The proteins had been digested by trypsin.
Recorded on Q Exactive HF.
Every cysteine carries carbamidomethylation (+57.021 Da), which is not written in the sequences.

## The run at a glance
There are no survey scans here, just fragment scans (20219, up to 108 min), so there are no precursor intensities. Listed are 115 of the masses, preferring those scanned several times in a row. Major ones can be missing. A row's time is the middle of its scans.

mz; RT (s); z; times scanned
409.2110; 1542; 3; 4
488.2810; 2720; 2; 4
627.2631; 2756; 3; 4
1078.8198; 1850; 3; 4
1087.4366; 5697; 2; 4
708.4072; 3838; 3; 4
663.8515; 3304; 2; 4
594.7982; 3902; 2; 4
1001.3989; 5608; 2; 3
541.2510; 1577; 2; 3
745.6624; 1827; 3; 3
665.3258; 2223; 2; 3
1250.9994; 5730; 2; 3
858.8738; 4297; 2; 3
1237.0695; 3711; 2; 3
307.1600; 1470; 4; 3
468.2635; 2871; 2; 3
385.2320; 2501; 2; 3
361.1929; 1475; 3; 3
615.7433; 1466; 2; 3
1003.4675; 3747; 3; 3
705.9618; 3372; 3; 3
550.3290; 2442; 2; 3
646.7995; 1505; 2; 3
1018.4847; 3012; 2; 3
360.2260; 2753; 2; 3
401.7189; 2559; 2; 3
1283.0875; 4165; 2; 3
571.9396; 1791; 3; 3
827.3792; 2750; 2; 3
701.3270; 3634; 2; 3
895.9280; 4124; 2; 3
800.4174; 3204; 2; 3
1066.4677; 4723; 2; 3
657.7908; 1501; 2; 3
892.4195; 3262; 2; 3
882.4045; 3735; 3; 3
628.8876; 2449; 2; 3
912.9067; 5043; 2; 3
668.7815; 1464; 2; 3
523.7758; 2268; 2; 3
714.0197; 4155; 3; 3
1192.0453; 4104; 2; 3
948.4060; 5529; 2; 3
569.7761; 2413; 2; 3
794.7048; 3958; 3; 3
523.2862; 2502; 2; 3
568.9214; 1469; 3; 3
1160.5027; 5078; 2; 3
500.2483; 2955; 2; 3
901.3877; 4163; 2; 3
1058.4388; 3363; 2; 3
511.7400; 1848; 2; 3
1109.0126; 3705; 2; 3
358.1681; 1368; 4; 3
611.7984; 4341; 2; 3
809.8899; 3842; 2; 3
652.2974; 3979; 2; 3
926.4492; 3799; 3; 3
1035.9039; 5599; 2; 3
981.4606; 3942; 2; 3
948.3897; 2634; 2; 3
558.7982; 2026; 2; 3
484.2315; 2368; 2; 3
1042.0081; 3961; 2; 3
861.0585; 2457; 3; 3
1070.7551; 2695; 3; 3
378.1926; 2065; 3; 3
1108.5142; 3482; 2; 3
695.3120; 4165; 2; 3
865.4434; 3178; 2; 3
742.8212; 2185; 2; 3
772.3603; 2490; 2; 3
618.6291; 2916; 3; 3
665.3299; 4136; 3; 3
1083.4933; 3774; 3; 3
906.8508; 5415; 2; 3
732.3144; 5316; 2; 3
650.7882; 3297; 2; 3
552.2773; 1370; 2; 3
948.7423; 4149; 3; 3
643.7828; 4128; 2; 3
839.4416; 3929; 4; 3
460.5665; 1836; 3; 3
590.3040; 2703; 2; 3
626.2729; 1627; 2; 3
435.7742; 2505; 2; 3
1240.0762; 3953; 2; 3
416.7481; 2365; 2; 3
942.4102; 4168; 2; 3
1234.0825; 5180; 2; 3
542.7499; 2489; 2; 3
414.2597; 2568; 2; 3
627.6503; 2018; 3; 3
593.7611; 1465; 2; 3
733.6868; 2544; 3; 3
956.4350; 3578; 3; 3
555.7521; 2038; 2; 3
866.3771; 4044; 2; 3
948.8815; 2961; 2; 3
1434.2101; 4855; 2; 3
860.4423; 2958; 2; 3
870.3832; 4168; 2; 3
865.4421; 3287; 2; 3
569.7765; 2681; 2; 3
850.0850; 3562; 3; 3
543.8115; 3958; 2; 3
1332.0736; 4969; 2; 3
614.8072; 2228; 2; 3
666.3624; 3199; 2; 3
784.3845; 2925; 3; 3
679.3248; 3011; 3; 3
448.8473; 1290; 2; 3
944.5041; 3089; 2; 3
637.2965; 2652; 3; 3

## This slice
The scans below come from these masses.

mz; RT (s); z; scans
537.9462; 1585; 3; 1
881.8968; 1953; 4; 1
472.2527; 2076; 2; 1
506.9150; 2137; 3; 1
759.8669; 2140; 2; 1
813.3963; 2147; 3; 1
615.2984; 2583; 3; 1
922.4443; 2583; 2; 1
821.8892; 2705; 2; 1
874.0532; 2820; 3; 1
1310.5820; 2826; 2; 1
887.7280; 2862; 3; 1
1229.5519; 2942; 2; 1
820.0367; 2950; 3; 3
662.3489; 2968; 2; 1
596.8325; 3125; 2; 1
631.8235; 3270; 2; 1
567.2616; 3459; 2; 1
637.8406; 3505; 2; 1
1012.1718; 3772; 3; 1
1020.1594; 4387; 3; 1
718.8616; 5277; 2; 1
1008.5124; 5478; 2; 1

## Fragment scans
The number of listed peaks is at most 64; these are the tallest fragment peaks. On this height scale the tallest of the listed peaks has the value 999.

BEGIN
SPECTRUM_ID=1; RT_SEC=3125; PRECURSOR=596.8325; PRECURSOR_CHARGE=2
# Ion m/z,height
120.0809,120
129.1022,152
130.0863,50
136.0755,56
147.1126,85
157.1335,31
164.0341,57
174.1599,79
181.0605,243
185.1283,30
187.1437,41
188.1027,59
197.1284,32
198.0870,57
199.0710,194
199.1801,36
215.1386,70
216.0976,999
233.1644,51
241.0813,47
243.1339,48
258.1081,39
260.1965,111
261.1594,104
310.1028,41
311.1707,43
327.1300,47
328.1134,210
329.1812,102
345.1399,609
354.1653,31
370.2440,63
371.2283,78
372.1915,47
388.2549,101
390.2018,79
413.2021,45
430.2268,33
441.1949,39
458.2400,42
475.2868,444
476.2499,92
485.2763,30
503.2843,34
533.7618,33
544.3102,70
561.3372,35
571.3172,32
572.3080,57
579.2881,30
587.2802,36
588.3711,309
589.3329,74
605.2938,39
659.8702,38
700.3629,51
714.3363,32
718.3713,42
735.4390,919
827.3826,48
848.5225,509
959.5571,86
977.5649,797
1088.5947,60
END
Rank 1: SQEIFLSQIK
Match confidence: very strong
Annotated peaks:
y1	147.1126
y2	260.1965
y3	388.2549
y4	475.2868
y5	588.3711
y6	735.4390
y7	848.5225
y8	977.5649
b2	216.0976
b3	345.1399
b5	605.2938
b6	718.3713
y1-H2O	129.1022
y1-NH3	130.0863
y3-H2O	370.2440
y3-NH3	371.2283
y8-H2O	959.5571
y9-NH3	1088.5947
y9-H2O²⁺	544.3102
b2-H2O	198.0870
b2-NH3	199.0710
b3-H2O	327.1300
b3-NH3	328.1134
b4-NH3	441.1949
b5-H2O	587.2802
b6-H2O	700.3629
a2	188.1027
internal-EI-CO	215.1386
internal-IF-CO	233.1644
internal-EI	243.1339
internal-QE	258.1081
internal-IF	261.1594
internal-LSQ-H2O	311.1707
internal-LSQ	329.1812
internal-EIF-H2O	372.1915
internal-EIF	390.2018
internal-FLSQ	476.2499
internal-EIFL	503.2843
F immonium	120.0809

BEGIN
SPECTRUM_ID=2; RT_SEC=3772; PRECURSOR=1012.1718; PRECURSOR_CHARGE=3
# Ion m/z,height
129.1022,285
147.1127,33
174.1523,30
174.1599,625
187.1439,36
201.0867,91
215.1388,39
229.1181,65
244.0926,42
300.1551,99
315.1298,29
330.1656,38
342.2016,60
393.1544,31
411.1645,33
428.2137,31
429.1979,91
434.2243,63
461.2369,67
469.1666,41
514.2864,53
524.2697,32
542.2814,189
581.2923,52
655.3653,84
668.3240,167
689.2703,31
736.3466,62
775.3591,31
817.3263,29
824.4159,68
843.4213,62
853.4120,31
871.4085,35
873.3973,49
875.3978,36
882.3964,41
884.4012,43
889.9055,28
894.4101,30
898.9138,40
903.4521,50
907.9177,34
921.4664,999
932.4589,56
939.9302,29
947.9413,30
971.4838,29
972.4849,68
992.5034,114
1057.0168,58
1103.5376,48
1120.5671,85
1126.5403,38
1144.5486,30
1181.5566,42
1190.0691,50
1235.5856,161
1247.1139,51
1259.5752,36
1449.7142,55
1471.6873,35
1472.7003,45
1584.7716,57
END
Rank 1: AEVELIQDDTNKDITLDQAPGVSFGTEK via the M+1 peak
Match confidence: very strong
Annotated peaks:
y1	147.1127
y4	434.2243
y5	581.2923
y6	668.3240
y8	824.4159
y9	921.4664
y9²⁺	461.2369
y10	992.5034
y11	1120.5671
y12	1235.5856
y14	1449.7142
y22²⁺	1190.0691
b2	201.0867
b3	300.1551
b4	429.1979
b5	542.2814
b6	655.3653
b13	1471.6873
b13²⁺	736.3466
b14	1584.7716
b15²⁺	843.4213
b19²⁺	1057.0168
y1-H2O	129.1022
y11-NH3	1103.5376
y22-NH3²⁺	1181.5566
b5-H2O	524.2697
a5	514.2864
internal-IT-CO	187.1439
internal-IT	215.1388
internal-EV	229.1181
internal-QD	244.0926
internal-DQA	315.1298
internal-DIT	330.1656
internal-VEL	342.2016
internal-LDQA	428.2137
b13 M+1	1472.7003

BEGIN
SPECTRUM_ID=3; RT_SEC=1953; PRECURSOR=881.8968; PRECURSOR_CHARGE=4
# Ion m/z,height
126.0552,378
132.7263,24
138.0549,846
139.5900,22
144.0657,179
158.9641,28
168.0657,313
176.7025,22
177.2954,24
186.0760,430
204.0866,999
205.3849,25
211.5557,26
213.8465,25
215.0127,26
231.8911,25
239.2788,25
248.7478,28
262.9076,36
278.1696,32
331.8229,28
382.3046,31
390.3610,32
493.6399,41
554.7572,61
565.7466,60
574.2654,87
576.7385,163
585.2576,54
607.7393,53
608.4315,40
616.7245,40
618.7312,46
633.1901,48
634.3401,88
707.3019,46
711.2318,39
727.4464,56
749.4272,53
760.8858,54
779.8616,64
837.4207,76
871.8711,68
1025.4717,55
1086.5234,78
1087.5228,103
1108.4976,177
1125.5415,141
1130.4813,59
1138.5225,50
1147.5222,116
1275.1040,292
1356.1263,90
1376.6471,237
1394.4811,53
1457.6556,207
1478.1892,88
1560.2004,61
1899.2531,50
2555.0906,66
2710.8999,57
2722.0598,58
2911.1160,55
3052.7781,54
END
Rank 1: unknown

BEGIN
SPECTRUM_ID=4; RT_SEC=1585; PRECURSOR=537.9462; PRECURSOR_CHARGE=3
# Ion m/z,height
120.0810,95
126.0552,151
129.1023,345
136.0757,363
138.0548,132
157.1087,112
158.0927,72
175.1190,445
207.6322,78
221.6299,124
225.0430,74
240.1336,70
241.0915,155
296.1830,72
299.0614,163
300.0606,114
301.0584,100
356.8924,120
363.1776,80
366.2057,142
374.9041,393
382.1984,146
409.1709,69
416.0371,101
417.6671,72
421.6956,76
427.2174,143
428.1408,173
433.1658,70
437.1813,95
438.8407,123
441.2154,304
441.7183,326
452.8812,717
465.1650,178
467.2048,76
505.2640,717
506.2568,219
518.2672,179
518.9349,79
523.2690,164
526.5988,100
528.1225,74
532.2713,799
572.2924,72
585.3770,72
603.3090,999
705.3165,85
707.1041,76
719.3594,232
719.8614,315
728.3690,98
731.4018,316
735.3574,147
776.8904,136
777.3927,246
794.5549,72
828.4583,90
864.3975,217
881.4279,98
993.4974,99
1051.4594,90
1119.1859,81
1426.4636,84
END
Rank 1: RREFYEKPTTER
Match confidence: very strong
Annotated peaks:
y1	175.1190
y4	506.2568
y5	603.3090
y6	731.4018
y6²⁺	366.2057
y11²⁺	728.3690
b2²⁺	157.1087
b3²⁺	221.6299
b6	881.4279
b6²⁺	441.2154
b7²⁺	505.2640
b11²⁺	719.3594
y1-NH3	158.0927
b2-NH3	296.1830
b4-NH3	572.2924
b5-NH3	735.3574
b6-NH3	864.3975
prec-NH3³⁺	532.2713
F immonium	120.0810
Y immonium	136.0757
b6²⁺ M+1	441.7183
b11²⁺ M+1	719.8614

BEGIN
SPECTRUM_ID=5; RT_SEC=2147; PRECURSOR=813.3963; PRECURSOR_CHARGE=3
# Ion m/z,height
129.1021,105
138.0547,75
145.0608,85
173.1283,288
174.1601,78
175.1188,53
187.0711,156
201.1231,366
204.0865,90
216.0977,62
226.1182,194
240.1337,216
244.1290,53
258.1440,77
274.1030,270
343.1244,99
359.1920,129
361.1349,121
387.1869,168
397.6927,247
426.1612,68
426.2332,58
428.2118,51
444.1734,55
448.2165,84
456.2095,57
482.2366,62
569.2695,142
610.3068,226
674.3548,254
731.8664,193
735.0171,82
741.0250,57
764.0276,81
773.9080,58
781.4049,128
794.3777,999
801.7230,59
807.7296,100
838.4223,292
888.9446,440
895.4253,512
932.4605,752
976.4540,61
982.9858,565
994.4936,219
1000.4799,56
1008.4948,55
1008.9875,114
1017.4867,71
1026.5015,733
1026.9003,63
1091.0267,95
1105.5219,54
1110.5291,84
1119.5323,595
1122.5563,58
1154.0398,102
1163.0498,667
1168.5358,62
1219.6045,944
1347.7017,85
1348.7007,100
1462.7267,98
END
Rank 1: ISGESTSTNVDKPQVTPQSGSYR
Match confidence: very strong
Annotated peaks:
y1	175.1188
y4	482.2366
y5	569.2695
y7	794.3777
y7²⁺	397.6927
y8	895.4253
y8²⁺	448.2165
y9	994.4936
y10	1122.5563
y11	1219.6045
y11²⁺	610.3068
y12	1347.7017
y12²⁺	674.3548
y13	1462.7267
y13²⁺	731.8664
y14²⁺	781.4049
y15²⁺	838.4223
y16²⁺	888.9446
y17²⁺	932.4605
y18²⁺	982.9858
y19²⁺	1026.5015
y20²⁺	1091.0267
y21²⁺	1119.5323
y22²⁺	1163.0498
b2	201.1231
b3	258.1440
b4	387.1869
b10	976.4540
y10-NH3	1105.5219
y21-H2O²⁺	1110.5291
y22-H2O²⁺	1154.0398
b3-H2O	240.1337
b5-H2O	456.2095
a2	173.1283
a4	359.1920
internal-SG	145.0608
internal-GE	187.0711
internal-TN	216.0977
internal-PQ	226.1182
internal-DK	244.1290
internal-SGE	274.1030
internal-SGES	361.1349
internal-PQVT	426.2332
y12 M+1	1348.7007

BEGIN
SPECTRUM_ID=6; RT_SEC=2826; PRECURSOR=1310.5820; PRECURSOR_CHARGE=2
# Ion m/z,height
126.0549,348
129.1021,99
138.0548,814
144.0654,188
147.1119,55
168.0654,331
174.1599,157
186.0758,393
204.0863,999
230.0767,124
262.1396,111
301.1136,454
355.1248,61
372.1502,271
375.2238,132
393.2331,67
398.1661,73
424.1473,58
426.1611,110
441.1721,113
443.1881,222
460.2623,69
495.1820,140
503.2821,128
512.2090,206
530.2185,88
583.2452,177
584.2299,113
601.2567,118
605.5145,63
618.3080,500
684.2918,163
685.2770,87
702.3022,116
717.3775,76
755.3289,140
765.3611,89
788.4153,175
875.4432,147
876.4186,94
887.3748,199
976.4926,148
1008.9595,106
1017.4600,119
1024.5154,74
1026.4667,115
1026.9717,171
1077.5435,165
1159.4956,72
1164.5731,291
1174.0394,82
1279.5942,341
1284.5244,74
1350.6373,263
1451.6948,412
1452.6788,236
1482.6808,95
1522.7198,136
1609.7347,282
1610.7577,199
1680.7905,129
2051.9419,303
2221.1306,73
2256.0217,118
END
Rank 1: DNAAASATADSTTSAVDQLDK, carrying O-linked sugar of composition HexNAc2Hex1 (+568.212 Da) at an undetermined site
Match confidence: strong
Annotated peaks:
y1	147.1119
y2	262.1396
y3	375.2238
y4	503.2821
y5	618.3080
y6	717.3775
y7	788.4153
y8	875.4432
y9	976.4926
y10	1077.5435
y11	1164.5731
y12	1279.5942
y13	1350.6373
y14	1451.6948
y15	1522.7198
y17	1680.7905
y18²⁺	876.4186
b2	230.0767
b3	301.1136
b4	372.1502
b5	443.1881
b6	530.2185
b7	601.2567
b8	702.3022
y1-H2O	129.1021
b4-NH3	355.1248
b5-NH3	426.1611
b6-H2O	512.2090
b7-H2O	583.2452
b7-NH3	584.2299
b8-H2O	684.2918
b8-NH3	685.2770
b9-H2O	755.3289
HexNAc fragment	138.0548
HexNAc fragment	144.0654
HexNAc-2H2O	168.0654
HexNAc-H2O	186.0758
HexNAc	204.0863
Y0²⁺	1026.4667
Y0	2051.9419
Y0²⁺ M+1	1026.9717

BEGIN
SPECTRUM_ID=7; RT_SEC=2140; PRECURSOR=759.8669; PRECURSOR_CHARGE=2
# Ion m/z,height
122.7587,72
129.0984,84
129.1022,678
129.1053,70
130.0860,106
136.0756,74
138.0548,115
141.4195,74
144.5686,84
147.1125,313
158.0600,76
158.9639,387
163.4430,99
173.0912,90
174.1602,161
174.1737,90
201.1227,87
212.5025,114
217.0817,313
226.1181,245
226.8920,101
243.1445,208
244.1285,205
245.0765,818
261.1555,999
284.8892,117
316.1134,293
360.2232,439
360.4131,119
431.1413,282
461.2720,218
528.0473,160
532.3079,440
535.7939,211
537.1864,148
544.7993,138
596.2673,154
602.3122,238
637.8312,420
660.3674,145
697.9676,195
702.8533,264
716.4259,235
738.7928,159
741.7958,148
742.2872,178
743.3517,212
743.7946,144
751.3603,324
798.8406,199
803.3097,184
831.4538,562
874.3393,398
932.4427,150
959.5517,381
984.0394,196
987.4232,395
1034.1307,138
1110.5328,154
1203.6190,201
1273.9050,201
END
Rank 1: DEADEKDAIATVNK
Match confidence: very strong
Annotated peaks:
y1	147.1125
y2	261.1555
y3	360.2232
y4	461.2720
y5	532.3079
y7	716.4259
y8	831.4538
y9	959.5517
y10²⁺	544.7993
y11	1203.6190
y11²⁺	602.3122
y12²⁺	637.8312
b2	245.0765
b3	316.1134
b4	431.1413
b7	803.3097
b8	874.3393
b9	987.4232
y1-H2O	129.1022
y1-NH3	130.0860
y2-H2O	243.1445
y2-NH3	244.1285
y10-H2O²⁺	535.7939
a2	217.0817
prec-NH3²⁺	751.3603
internal-AT	173.0912
internal-TV	201.1227

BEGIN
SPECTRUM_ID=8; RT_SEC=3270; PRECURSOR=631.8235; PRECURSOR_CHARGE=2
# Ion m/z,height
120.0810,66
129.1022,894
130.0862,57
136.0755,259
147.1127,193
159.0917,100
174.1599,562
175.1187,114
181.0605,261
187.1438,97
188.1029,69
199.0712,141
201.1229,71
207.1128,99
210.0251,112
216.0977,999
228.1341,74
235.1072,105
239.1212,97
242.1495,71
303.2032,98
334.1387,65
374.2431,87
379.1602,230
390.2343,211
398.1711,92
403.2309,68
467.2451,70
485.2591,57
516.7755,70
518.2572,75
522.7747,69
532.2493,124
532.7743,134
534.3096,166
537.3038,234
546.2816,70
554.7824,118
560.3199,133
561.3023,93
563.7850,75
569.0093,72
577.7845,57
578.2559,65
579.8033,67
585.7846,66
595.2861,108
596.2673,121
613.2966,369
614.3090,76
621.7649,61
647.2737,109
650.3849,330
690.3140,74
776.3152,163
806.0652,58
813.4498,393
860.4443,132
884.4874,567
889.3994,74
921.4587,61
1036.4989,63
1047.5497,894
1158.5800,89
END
Rank 1: SQYAYLFSGVK
Match confidence: very strong
Annotated peaks:
y1	147.1127
y3	303.2032
y4	390.2343
y5	537.3038
y6	650.3849
y7	813.4498
y8	884.4874
y9	1047.5497
b2	216.0977
b3	379.1602
y1-H2O	129.1022
y1-NH3	130.0862
y10-NH3	1158.5800
b2-NH3	199.0712
a2	188.1029
internal-YA-CO	207.1128
internal-YA	235.1072
internal-YAY	398.1711
F immonium	120.0810
Y immonium	136.0755

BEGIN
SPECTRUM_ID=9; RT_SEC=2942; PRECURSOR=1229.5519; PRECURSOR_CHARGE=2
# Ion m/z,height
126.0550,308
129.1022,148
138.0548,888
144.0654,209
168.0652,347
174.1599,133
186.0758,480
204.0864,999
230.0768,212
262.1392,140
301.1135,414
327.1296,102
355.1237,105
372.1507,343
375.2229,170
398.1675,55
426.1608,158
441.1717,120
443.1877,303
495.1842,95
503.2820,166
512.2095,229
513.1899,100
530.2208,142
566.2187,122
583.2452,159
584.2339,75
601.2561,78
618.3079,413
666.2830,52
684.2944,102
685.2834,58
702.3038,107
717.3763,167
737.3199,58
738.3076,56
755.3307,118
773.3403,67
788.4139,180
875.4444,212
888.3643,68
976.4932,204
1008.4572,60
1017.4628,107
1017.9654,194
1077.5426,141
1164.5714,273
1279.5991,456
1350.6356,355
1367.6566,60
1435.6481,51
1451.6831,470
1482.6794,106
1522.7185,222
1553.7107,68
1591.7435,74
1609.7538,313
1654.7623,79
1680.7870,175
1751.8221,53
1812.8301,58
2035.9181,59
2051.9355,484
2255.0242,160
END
Rank 1: DNAAASATADSTTSAVDQLDK + O-linked sugar of composition HexNAc2 (+406.159 Da) (site open)
Match confidence: strong
Annotated peaks:
y2	262.1392
y3	375.2229
y4	503.2820
y5	618.3079
y6	717.3763
y7	788.4139
y8	875.4444
y9	976.4932
y10	1077.5426
y11	1164.5714
y12	1279.5991
y13	1350.6356
y14	1451.6831
y15	1522.7185
y16	1609.7538
y17	1680.7870
y18	1751.8221
b2	230.0768
b3	301.1135
b4	372.1507
b5	443.1877
b6	530.2208
b7	601.2561
b8	702.3038
b9	773.3403
b10	888.3643
y1-H2O	129.1022
y16-H2O	1591.7435
b4-NH3	355.1237
b5-NH3	426.1608
b6-H2O	512.2095
b6-NH3	513.1899
b7-H2O	583.2452
b7-NH3	584.2339
b8-H2O	684.2944
b8-NH3	685.2834
b9-H2O	755.3307
HexNAc fragment	138.0548
HexNAc fragment	144.0654
HexNAc-2H2O	168.0652
HexNAc-H2O	186.0758
HexNAc	204.0864
Y0	2051.9355
Y1	2255.0242

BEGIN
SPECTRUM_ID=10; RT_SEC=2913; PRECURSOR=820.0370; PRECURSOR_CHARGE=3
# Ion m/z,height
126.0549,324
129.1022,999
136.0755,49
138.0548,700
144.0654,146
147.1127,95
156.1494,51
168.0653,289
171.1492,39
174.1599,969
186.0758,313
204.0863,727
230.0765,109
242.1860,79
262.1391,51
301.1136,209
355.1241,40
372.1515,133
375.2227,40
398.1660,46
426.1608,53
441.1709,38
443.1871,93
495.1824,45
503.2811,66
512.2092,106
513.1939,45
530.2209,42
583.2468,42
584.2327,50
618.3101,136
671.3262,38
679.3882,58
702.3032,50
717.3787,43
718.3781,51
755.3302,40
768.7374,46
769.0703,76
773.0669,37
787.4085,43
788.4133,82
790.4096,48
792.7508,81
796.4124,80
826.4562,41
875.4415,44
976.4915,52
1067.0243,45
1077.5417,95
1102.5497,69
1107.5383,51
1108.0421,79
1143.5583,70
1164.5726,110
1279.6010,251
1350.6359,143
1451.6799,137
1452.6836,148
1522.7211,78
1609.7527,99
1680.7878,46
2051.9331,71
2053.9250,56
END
Rank 1: DNAAASATADSTTSAVDQLDK plus O-linked sugar of composition HexNAc2 (+406.159 Da), site not determined
Match confidence: strong
Annotated peaks:
y1	147.1127
y2	262.1391
y3	375.2227
y4	503.2811
y5	618.3101
y6	717.3787
y7	788.4133
y8	875.4415
y9	976.4915
y10	1077.5417
y11	1164.5726
y12	1279.6010
y13	1350.6359
y14	1451.6799
y15	1522.7211
y16	1609.7527
y17	1680.7878
b2	230.0765
b3	301.1136
b4	372.1515
b5	443.1871
b6	530.2209
b8	702.3032
y1-H2O	129.1022
b4-NH3	355.1241
b5-NH3	426.1608
b6-H2O	512.2092
b6-NH3	513.1939
b7-H2O	583.2468
b7-NH3	584.2327
b9-H2O	755.3302
HexNAc fragment	138.0548
HexNAc fragment	144.0654
HexNAc-2H2O	168.0653
HexNAc-H2O	186.0758
HexNAc	204.0863
Y0	2051.9331
y14 M+1	1452.6836

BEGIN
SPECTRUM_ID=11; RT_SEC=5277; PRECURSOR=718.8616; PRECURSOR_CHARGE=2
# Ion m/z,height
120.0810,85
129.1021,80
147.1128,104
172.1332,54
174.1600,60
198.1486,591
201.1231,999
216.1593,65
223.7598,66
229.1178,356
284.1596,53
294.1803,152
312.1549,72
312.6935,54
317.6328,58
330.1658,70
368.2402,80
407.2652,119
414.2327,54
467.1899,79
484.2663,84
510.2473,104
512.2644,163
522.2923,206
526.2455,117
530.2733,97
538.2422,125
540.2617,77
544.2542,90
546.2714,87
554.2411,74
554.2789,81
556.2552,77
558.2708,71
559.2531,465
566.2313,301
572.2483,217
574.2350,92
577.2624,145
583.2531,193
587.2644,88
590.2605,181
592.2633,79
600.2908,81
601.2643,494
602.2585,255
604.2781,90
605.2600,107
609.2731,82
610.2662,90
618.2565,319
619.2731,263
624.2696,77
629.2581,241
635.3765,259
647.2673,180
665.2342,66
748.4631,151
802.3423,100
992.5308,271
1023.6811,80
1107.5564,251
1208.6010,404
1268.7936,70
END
Rank 1: DLTDDELIDLFK
Match confidence: very strong
Annotated peaks:
y1	147.1128
y2	294.1803
y3	407.2652
y4	522.2923
y5	635.3765
y6	748.4631
y8	992.5308
y9	1107.5564
y9²⁺	554.2789
y10	1208.6010
b2	229.1178
b3	330.1658
b7	802.3423
y1-H2O	129.1021
b3-H2O	312.1549
a2	201.1231
F immonium	120.0810

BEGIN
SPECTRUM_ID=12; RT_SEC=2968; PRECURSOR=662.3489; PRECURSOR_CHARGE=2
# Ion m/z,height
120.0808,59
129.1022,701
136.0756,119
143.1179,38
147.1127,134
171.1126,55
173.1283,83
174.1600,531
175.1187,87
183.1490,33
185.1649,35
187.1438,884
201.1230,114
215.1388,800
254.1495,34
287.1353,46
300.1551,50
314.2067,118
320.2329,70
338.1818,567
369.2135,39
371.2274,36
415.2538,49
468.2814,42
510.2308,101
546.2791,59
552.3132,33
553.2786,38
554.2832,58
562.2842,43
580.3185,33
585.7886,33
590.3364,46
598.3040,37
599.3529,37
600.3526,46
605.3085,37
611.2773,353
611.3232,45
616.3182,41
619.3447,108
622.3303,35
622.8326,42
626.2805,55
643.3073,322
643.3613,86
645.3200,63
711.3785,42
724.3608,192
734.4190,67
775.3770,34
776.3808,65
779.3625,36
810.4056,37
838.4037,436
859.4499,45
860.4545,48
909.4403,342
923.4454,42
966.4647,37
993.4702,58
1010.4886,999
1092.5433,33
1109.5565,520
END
Rank 1: TLVTANLTGDYR
Match confidence: very strong
Annotated peaks:
y1	175.1187
y2	338.1818
y4	510.2308
y5	611.2773
y6	724.3608
y7	838.4037
y8	909.4403
y9	1010.4886
y10	1109.5565
b2	215.1388
b3	314.2067
b4	415.2538
y9-NH3	993.4702
y10-H2O²⁺	546.2791
b5-H2O	468.2814
a2	187.1438
internal-VT-CO	173.1283
internal-VT	201.1230
internal-TAN	287.1353
Y immonium	136.0756

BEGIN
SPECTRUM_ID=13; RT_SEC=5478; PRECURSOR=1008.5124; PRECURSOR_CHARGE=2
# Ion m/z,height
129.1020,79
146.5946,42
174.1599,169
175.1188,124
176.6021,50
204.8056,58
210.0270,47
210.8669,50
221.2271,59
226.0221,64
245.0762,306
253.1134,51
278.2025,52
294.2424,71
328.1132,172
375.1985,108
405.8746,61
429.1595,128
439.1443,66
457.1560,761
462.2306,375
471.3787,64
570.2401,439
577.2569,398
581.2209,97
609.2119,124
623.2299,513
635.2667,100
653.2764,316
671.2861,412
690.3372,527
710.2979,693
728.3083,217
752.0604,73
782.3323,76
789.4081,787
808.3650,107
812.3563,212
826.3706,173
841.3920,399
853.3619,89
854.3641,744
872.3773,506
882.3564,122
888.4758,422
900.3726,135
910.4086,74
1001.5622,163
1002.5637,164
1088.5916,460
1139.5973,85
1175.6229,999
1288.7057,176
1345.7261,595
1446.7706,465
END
Rank 1: [-17.0265]-QTDELTGLSSLVVLDSAER
Match confidence: very strong
Annotated peaks:
y1	175.1188
y3	375.1985
y4	462.2306
y5	577.2569
y6	690.3372
y7	789.4081
y8	888.4758
y9	1001.5622
y10	1088.5916
y11	1175.6229
y12	1288.7057
y13	1345.7261
y14	1446.7706
b3	328.1132
b4	457.1560
b5	570.2401
b6	671.2861
b7	728.3083
b8	841.3920
b4-H2O	439.1443
b6-H2O	653.2764
b7-H2O	710.2979
b9-H2O	910.4086
a4	429.1595
internal-DE	245.0762
y9 M+1	1002.5637

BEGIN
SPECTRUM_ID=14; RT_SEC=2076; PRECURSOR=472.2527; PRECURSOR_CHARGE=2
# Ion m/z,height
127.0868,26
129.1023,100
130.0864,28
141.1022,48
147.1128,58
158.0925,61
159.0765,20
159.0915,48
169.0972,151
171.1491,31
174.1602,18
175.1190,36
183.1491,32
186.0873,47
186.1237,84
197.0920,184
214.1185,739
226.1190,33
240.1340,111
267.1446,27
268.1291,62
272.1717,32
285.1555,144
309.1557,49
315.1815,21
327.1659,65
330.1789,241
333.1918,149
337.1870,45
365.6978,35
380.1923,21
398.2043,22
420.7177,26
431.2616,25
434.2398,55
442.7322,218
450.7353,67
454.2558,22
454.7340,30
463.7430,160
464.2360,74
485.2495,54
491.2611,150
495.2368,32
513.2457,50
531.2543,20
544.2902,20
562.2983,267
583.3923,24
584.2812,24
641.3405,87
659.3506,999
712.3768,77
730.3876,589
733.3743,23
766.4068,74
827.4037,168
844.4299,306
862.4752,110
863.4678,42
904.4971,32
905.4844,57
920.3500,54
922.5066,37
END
Rank 1: VNAPAGTWK
Match confidence: very strong
Annotated peaks:
y1	147.1128
y2	333.1918
y3	434.2398
y4	491.2611
y5	562.2983
y6	659.3506
y6²⁺	330.1789
y7	730.3876
y7²⁺	365.6978
y8	844.4299
b2	214.1185
b3	285.1555
y1-H2O	129.1023
y1-NH3	130.0864
y2-H2O	315.1815
y5-H2O	544.2902
y6-H2O	641.3405
y7-H2O	712.3768
y8-NH3	827.4037
b2-NH3	197.0920
b3-H2O	267.1446
b3-NH3	268.1291
a2	186.1237
prec-NH3²⁺	463.7430
internal-AP-CO	141.1022
internal-NA-CO	158.0925
internal-GT	159.0765
internal-AP	169.0972
internal-NA	186.0873
internal-PAG	226.1190
internal-APA	240.1340
internal-PAGT	327.1659
internal-PAGTW	513.2457
W immonium	159.0915

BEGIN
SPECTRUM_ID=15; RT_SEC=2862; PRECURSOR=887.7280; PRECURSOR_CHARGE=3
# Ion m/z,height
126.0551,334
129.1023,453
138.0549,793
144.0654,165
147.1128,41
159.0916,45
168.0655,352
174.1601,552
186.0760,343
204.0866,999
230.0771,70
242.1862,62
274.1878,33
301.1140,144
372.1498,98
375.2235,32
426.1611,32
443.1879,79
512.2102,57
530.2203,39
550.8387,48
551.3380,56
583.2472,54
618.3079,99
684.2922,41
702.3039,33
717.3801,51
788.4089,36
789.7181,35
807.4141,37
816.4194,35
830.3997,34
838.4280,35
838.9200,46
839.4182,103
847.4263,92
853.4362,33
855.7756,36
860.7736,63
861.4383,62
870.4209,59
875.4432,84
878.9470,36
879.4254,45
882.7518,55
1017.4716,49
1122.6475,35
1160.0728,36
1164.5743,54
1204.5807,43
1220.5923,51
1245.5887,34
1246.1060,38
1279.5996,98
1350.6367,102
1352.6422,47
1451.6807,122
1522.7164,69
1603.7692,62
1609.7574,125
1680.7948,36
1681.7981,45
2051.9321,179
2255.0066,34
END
Rank 1: DNAAASATADSTTSAVDQLDK with O-linked sugar of composition HexNAc3 (+609.238 Da) (unlocalised)
Match confidence: strong
Annotated peaks:
y1	147.1128
y3	375.2235
y5	618.3079
y6	717.3801
y7	788.4089
y8	875.4432
y11	1164.5743
y12	1279.5996
y13	1350.6367
y14	1451.6807
y15	1522.7164
y16	1609.7574
y17	1680.7948
b2	230.0771
b3	301.1140
b4	372.1498
b5	443.1879
b6	530.2203
b8	702.3039
y1-H2O	129.1023
b5-NH3	426.1611
b6-H2O	512.2102
b7-H2O	583.2472
b8-H2O	684.2922
HexNAc fragment	138.0549
HexNAc fragment	144.0654
HexNAc-2H2O	168.0655
HexNAc-H2O	186.0760
HexNAc	204.0866
Y0	2051.9321
Y1	2255.0066
y17 M+1	1681.7981

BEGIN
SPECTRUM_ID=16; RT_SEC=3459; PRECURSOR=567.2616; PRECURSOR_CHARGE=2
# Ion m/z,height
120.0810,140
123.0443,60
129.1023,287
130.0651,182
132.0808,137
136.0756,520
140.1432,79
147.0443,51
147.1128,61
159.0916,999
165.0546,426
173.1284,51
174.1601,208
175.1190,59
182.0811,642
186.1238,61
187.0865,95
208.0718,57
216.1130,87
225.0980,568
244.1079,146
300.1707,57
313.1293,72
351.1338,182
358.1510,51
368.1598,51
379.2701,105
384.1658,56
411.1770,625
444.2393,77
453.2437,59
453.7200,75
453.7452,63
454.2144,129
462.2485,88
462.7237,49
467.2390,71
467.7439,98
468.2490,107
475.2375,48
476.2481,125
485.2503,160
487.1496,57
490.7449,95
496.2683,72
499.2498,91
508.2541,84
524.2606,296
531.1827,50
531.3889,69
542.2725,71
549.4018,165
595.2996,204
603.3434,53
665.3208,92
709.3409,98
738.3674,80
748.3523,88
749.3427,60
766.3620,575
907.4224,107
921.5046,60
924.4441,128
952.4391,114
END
Rank 1: SHWLANGWY
Match confidence: very strong
Annotated peaks:
y1	182.0811
y2	368.1598
b2	225.0980
b3	411.1770
b4	524.2606
b5	595.2996
b6	709.3409
b7	766.3620
b8	952.4391
b7-H2O	748.3523
b7-NH3	749.3427
a4	496.2683
a7	738.3674
a8	924.4441
internal-GW-CO	216.1130
internal-GW	244.1079
internal-WL	300.1707
internal-NGW	358.1510
internal-WLAN	485.2503
Y immonium	136.0756
W immonium	159.0916

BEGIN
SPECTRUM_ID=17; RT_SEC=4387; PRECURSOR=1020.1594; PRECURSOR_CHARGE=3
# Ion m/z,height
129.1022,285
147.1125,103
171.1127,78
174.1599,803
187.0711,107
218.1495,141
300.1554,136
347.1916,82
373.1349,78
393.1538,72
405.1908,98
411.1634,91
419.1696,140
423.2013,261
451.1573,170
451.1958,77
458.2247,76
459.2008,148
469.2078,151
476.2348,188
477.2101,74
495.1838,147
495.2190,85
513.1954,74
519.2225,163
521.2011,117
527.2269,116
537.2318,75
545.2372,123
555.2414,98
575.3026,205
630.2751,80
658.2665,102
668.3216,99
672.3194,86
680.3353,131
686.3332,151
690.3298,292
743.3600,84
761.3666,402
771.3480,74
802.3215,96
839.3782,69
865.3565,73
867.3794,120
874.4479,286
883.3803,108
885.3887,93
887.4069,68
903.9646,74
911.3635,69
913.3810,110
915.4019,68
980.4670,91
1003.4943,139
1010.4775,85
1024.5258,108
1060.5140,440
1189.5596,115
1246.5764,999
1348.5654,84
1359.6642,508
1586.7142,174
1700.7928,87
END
Rank 1: GISVEAEVGSIGGEEDGIIGEGELADVEEAK
Match confidence: very strong
Annotated peaks:
y1	147.1125
y2	218.1495
y3	347.1916
y4	476.2348
y5	575.3026
y6	690.3298
y7	761.3666
y8	874.4479
y9	1003.4943
y10	1060.5140
y11	1189.5596
y12	1246.5764
y13	1359.6642
y13²⁺	680.3353
b2	171.1127
b7	686.3332
b17	1586.7142
y1-H2O	129.1022
y4-H2O	458.2247
y6-H2O	672.3194
y7-H2O	743.3600
b7-H2O	668.3216
b11-H2O	1024.5258
internal-GE	187.0711
internal-VEA	300.1554
internal-GGEE	373.1349

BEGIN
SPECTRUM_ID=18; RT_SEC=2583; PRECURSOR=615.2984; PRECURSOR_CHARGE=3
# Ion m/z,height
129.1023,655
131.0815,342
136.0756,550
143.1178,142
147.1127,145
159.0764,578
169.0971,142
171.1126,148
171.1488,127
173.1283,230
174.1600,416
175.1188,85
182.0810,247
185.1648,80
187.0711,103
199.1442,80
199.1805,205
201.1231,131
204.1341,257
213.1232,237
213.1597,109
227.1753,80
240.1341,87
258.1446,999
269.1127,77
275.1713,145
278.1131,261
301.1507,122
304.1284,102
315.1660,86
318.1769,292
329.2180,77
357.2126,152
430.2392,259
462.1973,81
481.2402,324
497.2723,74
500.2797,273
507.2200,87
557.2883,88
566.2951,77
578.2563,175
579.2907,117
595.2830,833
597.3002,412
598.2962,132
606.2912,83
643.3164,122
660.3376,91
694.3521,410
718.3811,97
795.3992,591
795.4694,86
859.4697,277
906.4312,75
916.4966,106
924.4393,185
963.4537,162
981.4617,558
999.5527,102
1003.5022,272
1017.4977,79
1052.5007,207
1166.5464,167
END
Rank 1: SAVVGTYNAGETVNYNGK
Match confidence: very strong
Annotated peaks:
y1	147.1127
y2	204.1341
y3	318.1769
y4	481.2402
y5	595.2830
y6	694.3521
y7	795.3992
y8	924.4393
y9	981.4617
y10	1052.5007
y11	1166.5464
b2	159.0764
b3	258.1446
b4	357.2126
y1-H2O	129.1023
y3-NH3	301.1507
y5-NH3	578.2563
y8-H2O	906.4312
y9-H2O	963.4537
b3-H2O	240.1341
b6-H2O	497.2723
b7-H2O	660.3376
a2	131.0815
a4	329.2180
internal-AV-CO	143.1178
internal-AV	171.1126
internal-VV-CO	171.1488
internal-TV-CO	173.1283
internal-GE	187.0711
internal-VV	199.1442
internal-TV	201.1231
internal-YN	278.1131
internal-TVN	315.1660
Y immonium	136.0756

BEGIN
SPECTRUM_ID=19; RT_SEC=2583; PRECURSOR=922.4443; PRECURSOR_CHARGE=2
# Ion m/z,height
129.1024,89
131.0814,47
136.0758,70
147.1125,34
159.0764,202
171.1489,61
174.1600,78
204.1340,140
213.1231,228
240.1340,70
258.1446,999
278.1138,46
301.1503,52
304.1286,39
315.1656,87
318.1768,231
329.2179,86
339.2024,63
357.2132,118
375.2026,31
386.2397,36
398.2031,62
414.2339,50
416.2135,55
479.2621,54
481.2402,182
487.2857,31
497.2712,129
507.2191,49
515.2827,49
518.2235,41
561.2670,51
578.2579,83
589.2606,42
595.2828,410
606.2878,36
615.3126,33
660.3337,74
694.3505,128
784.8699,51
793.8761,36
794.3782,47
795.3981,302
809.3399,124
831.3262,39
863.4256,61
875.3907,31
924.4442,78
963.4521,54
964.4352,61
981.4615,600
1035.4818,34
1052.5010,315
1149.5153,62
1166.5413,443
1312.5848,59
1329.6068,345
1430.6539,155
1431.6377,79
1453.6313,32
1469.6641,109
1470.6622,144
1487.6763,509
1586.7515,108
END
Same neutral mass as scan 18, in a different charge state and at about the same time. The peaks in common include scan 18's y4, y5, y6, y7, y8, y9, y10 and y11.
Rank 1: SAVVGTYNAGETVNYNGK
Match confidence: very strong
Annotated peaks:
y1	147.1125
y2	204.1340
y3	318.1768
y4	481.2402
y5	595.2828
y6	694.3505
y7	795.3981
y8	924.4442
y9	981.4615
y10	1052.5010
y11	1166.5413
y12	1329.6068
y13	1430.6539
y14	1487.6763
y15	1586.7515
y15²⁺	793.8761
b2	159.0764
b3	258.1446
b4	357.2132
b5	414.2339
b6	515.2827
b9	863.4256
y1-H2O	129.1024
y3-NH3	301.1503
y5-NH3	578.2579
y9-H2O	963.4521
y9-NH3	964.4352
y10-NH3	1035.4818
y11-NH3	1149.5153
y12-NH3	1312.5848
y14-H2O	1469.6641
y15-H2O²⁺	784.8699
b3-H2O	240.1340
b4-H2O	339.2024
b6-H2O	497.2712
b7-H2O	660.3337
a2	131.0814
a4	329.2179
a5	386.2397
a6	487.2857
internal-YN	278.1138
internal-TVN	315.1656
Y immonium	136.0758
y15²⁺ M+1	794.3782
y14-H2O M+1	1470.6622

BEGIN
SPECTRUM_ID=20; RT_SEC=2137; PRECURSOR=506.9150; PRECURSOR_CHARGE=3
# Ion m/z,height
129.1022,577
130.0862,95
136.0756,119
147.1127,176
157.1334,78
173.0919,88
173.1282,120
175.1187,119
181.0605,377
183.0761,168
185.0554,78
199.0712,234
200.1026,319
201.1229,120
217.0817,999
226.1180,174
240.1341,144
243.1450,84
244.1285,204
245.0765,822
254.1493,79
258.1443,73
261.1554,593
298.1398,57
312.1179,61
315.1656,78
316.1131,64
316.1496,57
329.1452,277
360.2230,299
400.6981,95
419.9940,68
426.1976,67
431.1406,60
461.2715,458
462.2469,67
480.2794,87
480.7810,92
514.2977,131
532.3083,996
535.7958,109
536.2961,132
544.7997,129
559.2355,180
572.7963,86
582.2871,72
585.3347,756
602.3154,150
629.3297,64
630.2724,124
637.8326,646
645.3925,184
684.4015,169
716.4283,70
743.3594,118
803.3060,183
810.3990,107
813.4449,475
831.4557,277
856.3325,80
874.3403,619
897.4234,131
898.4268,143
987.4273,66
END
Same neutral mass as scan 7, at another charge and at about the same time. The peaks in common include scan 7's y3, y4, y5, y7, y8, y10²⁺, y11²⁺ and y12²⁺.
Rank 1: DEADEKDAIATVNK
Match confidence: very strong
Annotated peaks:
y1	147.1127
y2	261.1554
y3	360.2230
y4	461.2715
y5	532.3083
y6	645.3925
y7	716.4283
y8	831.4557
y9²⁺	480.2794
y10²⁺	544.7997
y11²⁺	602.3154
y12²⁺	637.8326
b2	245.0765
b3	316.1131
b4	431.1406
b7	803.3060
b8	874.3403
b9	987.4273
y1-H2O	129.1022
y1-NH3	130.0862
y2-H2O	243.1450
y2-NH3	244.1285
y5-H2O	514.2977
y5-NH3²⁺	258.1443
y8-H2O	813.4449
y10-H2O²⁺	535.7958
b8-H2O	856.3325
a2	217.0817
internal-AT	173.0919
internal-TV-CO	173.1282
internal-TV	201.1229
internal-KDA	315.1656
y9²⁺ M+1	480.7810
y10-H2O²⁺ M+1	536.2961

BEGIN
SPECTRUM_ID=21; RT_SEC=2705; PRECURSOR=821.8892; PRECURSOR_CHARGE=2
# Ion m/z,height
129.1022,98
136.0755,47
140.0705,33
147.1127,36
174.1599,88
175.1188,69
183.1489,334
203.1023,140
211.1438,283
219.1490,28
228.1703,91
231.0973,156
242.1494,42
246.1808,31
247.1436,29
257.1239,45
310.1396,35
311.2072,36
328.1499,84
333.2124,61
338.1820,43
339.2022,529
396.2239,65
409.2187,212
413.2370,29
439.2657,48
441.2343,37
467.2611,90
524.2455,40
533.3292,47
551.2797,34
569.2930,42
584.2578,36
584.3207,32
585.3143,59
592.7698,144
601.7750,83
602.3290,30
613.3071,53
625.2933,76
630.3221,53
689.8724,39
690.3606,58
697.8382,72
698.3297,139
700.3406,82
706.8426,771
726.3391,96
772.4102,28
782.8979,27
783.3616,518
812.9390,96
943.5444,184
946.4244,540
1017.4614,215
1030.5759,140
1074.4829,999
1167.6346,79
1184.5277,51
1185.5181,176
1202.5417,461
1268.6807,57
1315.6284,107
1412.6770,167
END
Rank 1: TEPLQGAYGTTDAYR
Match confidence: very strong
Annotated peaks:
y1	175.1188
y2	338.1820
y3	409.2187
y4	524.2455
y5	625.2933
y6	726.3391
y7	783.3616
y8	946.4244
y9	1017.4614
y10	1074.4829
y11	1202.5417
y11²⁺	601.7750
y12	1315.6284
y13	1412.6770
y13²⁺	706.8426
b2	231.0973
b3	328.1499
b4	441.2343
b5	569.2930
y11-H2O	1184.5277
y11-NH3	1185.5181
y11-H2O²⁺	592.7698
y13-H2O²⁺	697.8382
y13-NH3²⁺	698.3297
b3-H2O	310.1396
b5-H2O	551.2797
a2	203.1023
a4	413.2370
internal-PL-CO	183.1489
internal-PL	211.1438
internal-LQ	242.1494
internal-QGA	257.1239
internal-PLQ	339.2022
internal-PLQG	396.2239
internal-PLQGA	467.2611
internal-PLQGAY	630.3221
Y immonium	136.0755
Further peaks fit a co-eluting peptide: VFQTHSPVVDSISVK (2+, m/z 821.94): y1 147.1127, y2 246.1808, b2 247.1436, y3 333.2124, y5 533.3292, b5 613.3071, b6 700.3406, y9 943.5444, y10 1030.5759, y11 1167.6346, y12 1268.6807

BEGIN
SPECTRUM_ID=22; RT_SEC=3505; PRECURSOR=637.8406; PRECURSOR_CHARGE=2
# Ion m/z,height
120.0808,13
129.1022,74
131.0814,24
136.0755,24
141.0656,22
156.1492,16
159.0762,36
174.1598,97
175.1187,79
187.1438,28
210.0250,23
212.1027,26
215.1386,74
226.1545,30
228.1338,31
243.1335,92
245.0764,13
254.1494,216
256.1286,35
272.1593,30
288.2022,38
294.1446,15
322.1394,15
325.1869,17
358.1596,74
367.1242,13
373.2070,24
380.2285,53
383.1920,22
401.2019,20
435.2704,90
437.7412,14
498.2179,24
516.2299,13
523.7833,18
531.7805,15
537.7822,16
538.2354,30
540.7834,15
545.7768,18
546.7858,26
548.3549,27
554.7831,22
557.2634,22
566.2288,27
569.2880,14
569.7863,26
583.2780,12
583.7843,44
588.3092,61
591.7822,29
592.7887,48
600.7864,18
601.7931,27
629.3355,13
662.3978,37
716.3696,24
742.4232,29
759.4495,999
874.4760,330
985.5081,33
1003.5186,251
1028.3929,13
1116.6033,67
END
Rank 1: GTLEDPNLFIR
Match confidence: very strong
Annotated peaks:
y1	175.1187
y2	288.2022
y3	435.2704
y4	548.3549
y5	662.3978
y6	759.4495
y6²⁺	380.2285
y7	874.4760
y7²⁺	437.7412
y8	1003.5186
y9	1116.6033
b2	159.0762
b3	272.1593
b4	401.2019
b5	516.2299
y6-NH3	742.4232
y8-H2O	985.5081
b2-H2O	141.0656
b3-H2O	254.1494
b4-H2O	383.1920
b5-H2O	498.2179
a2	131.0814
a4	373.2070
internal-TL-CO	187.1438
internal-PN	212.1027
internal-TL	215.1386
internal-NL	228.1338
internal-LE	243.1335
internal-ED	245.0764
internal-PNL	325.1869
internal-LED	358.1596
F immonium	120.0808

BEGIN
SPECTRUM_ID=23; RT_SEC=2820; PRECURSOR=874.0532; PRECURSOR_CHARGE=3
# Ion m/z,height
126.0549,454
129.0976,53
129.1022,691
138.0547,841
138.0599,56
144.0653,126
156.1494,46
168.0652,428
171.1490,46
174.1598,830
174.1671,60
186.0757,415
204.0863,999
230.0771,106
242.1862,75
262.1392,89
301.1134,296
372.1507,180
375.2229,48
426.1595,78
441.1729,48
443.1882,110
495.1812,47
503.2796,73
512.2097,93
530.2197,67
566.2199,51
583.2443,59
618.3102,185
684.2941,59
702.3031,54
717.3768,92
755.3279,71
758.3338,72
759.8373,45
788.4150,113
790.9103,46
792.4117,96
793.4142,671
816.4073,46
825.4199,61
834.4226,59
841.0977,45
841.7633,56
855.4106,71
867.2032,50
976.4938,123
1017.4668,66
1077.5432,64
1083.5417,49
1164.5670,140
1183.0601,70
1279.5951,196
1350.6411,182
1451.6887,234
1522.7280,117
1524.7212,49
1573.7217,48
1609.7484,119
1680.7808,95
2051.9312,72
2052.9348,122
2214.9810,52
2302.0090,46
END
Rank 1: DNAAASATADSTTSAVDQLDK + O-linked sugar of composition HexNAc2Hex1 (+568.212 Da) (site open)
Match confidence: strong
Annotated peaks:
y2	262.1392
y3	375.2229
y4	503.2796
y5	618.3102
y6	717.3768
y7	788.4150
y9	976.4938
y10	1077.5432
y11	1164.5670
y12	1279.5951
y13	1350.6411
y14	1451.6887
y15	1522.7280
y16	1609.7484
y17	1680.7808
b2	230.0771
b3	301.1134
b4	372.1507
b5	443.1882
b6	530.2197
b8	702.3031
y1-H2O	129.1022
b5-NH3	426.1595
b6-H2O	512.2097
b7-H2O	583.2443
b8-H2O	684.2941
b9-H2O	755.3279
HexNAc fragment	138.0547
HexNAc fragment	144.0653
HexNAc-2H2O	168.0652
HexNAc-H2O	186.0757
HexNAc	204.0863
Y0	2051.9312
Y0 M+1	2052.9348

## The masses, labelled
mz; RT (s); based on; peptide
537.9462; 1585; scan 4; RREFYEKPTTER
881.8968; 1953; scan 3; not assigned
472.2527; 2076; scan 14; VNAPAGTWK
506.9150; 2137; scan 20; DEADEKDAIATVNK
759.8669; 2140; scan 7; DEADEKDAIATVNK
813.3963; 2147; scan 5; ISGESTSTNVDKPQVTPQSGSYR
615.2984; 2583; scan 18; SAVVGTYNAGETVNYNGK
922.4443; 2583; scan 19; SAVVGTYNAGETVNYNGK
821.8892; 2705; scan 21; TEPLQGAYGTTDAYR
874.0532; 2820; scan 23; DNAAASATADSTTSAVDQLDK, carrying O-linked sugar of composition HexNAc2Hex1 (+568.212 Da) at an undetermined site
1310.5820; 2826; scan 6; DNAAASATADSTTSAVDQLDK, carrying O-linked sugar of composition HexNAc2Hex1 (+568.212 Da) at an undetermined site
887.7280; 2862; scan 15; DNAAASATADSTTSAVDQLDK with O-linked sugar of composition HexNAc3 (+609.238 Da) (unlocalised)
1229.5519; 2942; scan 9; DNAAASATADSTTSAVDQLDK + O-linked sugar of composition HexNAc2 (+406.159 Da) (site open)
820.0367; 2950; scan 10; DNAAASATADSTTSAVDQLDK and O-linked sugar of composition HexNAc2 (+406.159 Da), position not fixed by the fragments
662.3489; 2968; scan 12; TLVTANLTGDYR
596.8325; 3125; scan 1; SQEIFLSQIK
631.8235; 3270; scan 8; SQYAYLFSGVK
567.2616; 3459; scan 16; SHWLANGWY
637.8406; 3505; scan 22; GTLEDPNLFIR
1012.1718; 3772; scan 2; AEVELIQDDTNKDITLDQAPGVSFGTEK via the M+1 peak
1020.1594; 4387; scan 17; GISVEAEVGSIGGEEDGIIGEGELADVEEAK
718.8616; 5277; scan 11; DLTDDELIDLFK
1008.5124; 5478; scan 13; [-17.0265]-QTDELTGLSSLVVLDSAER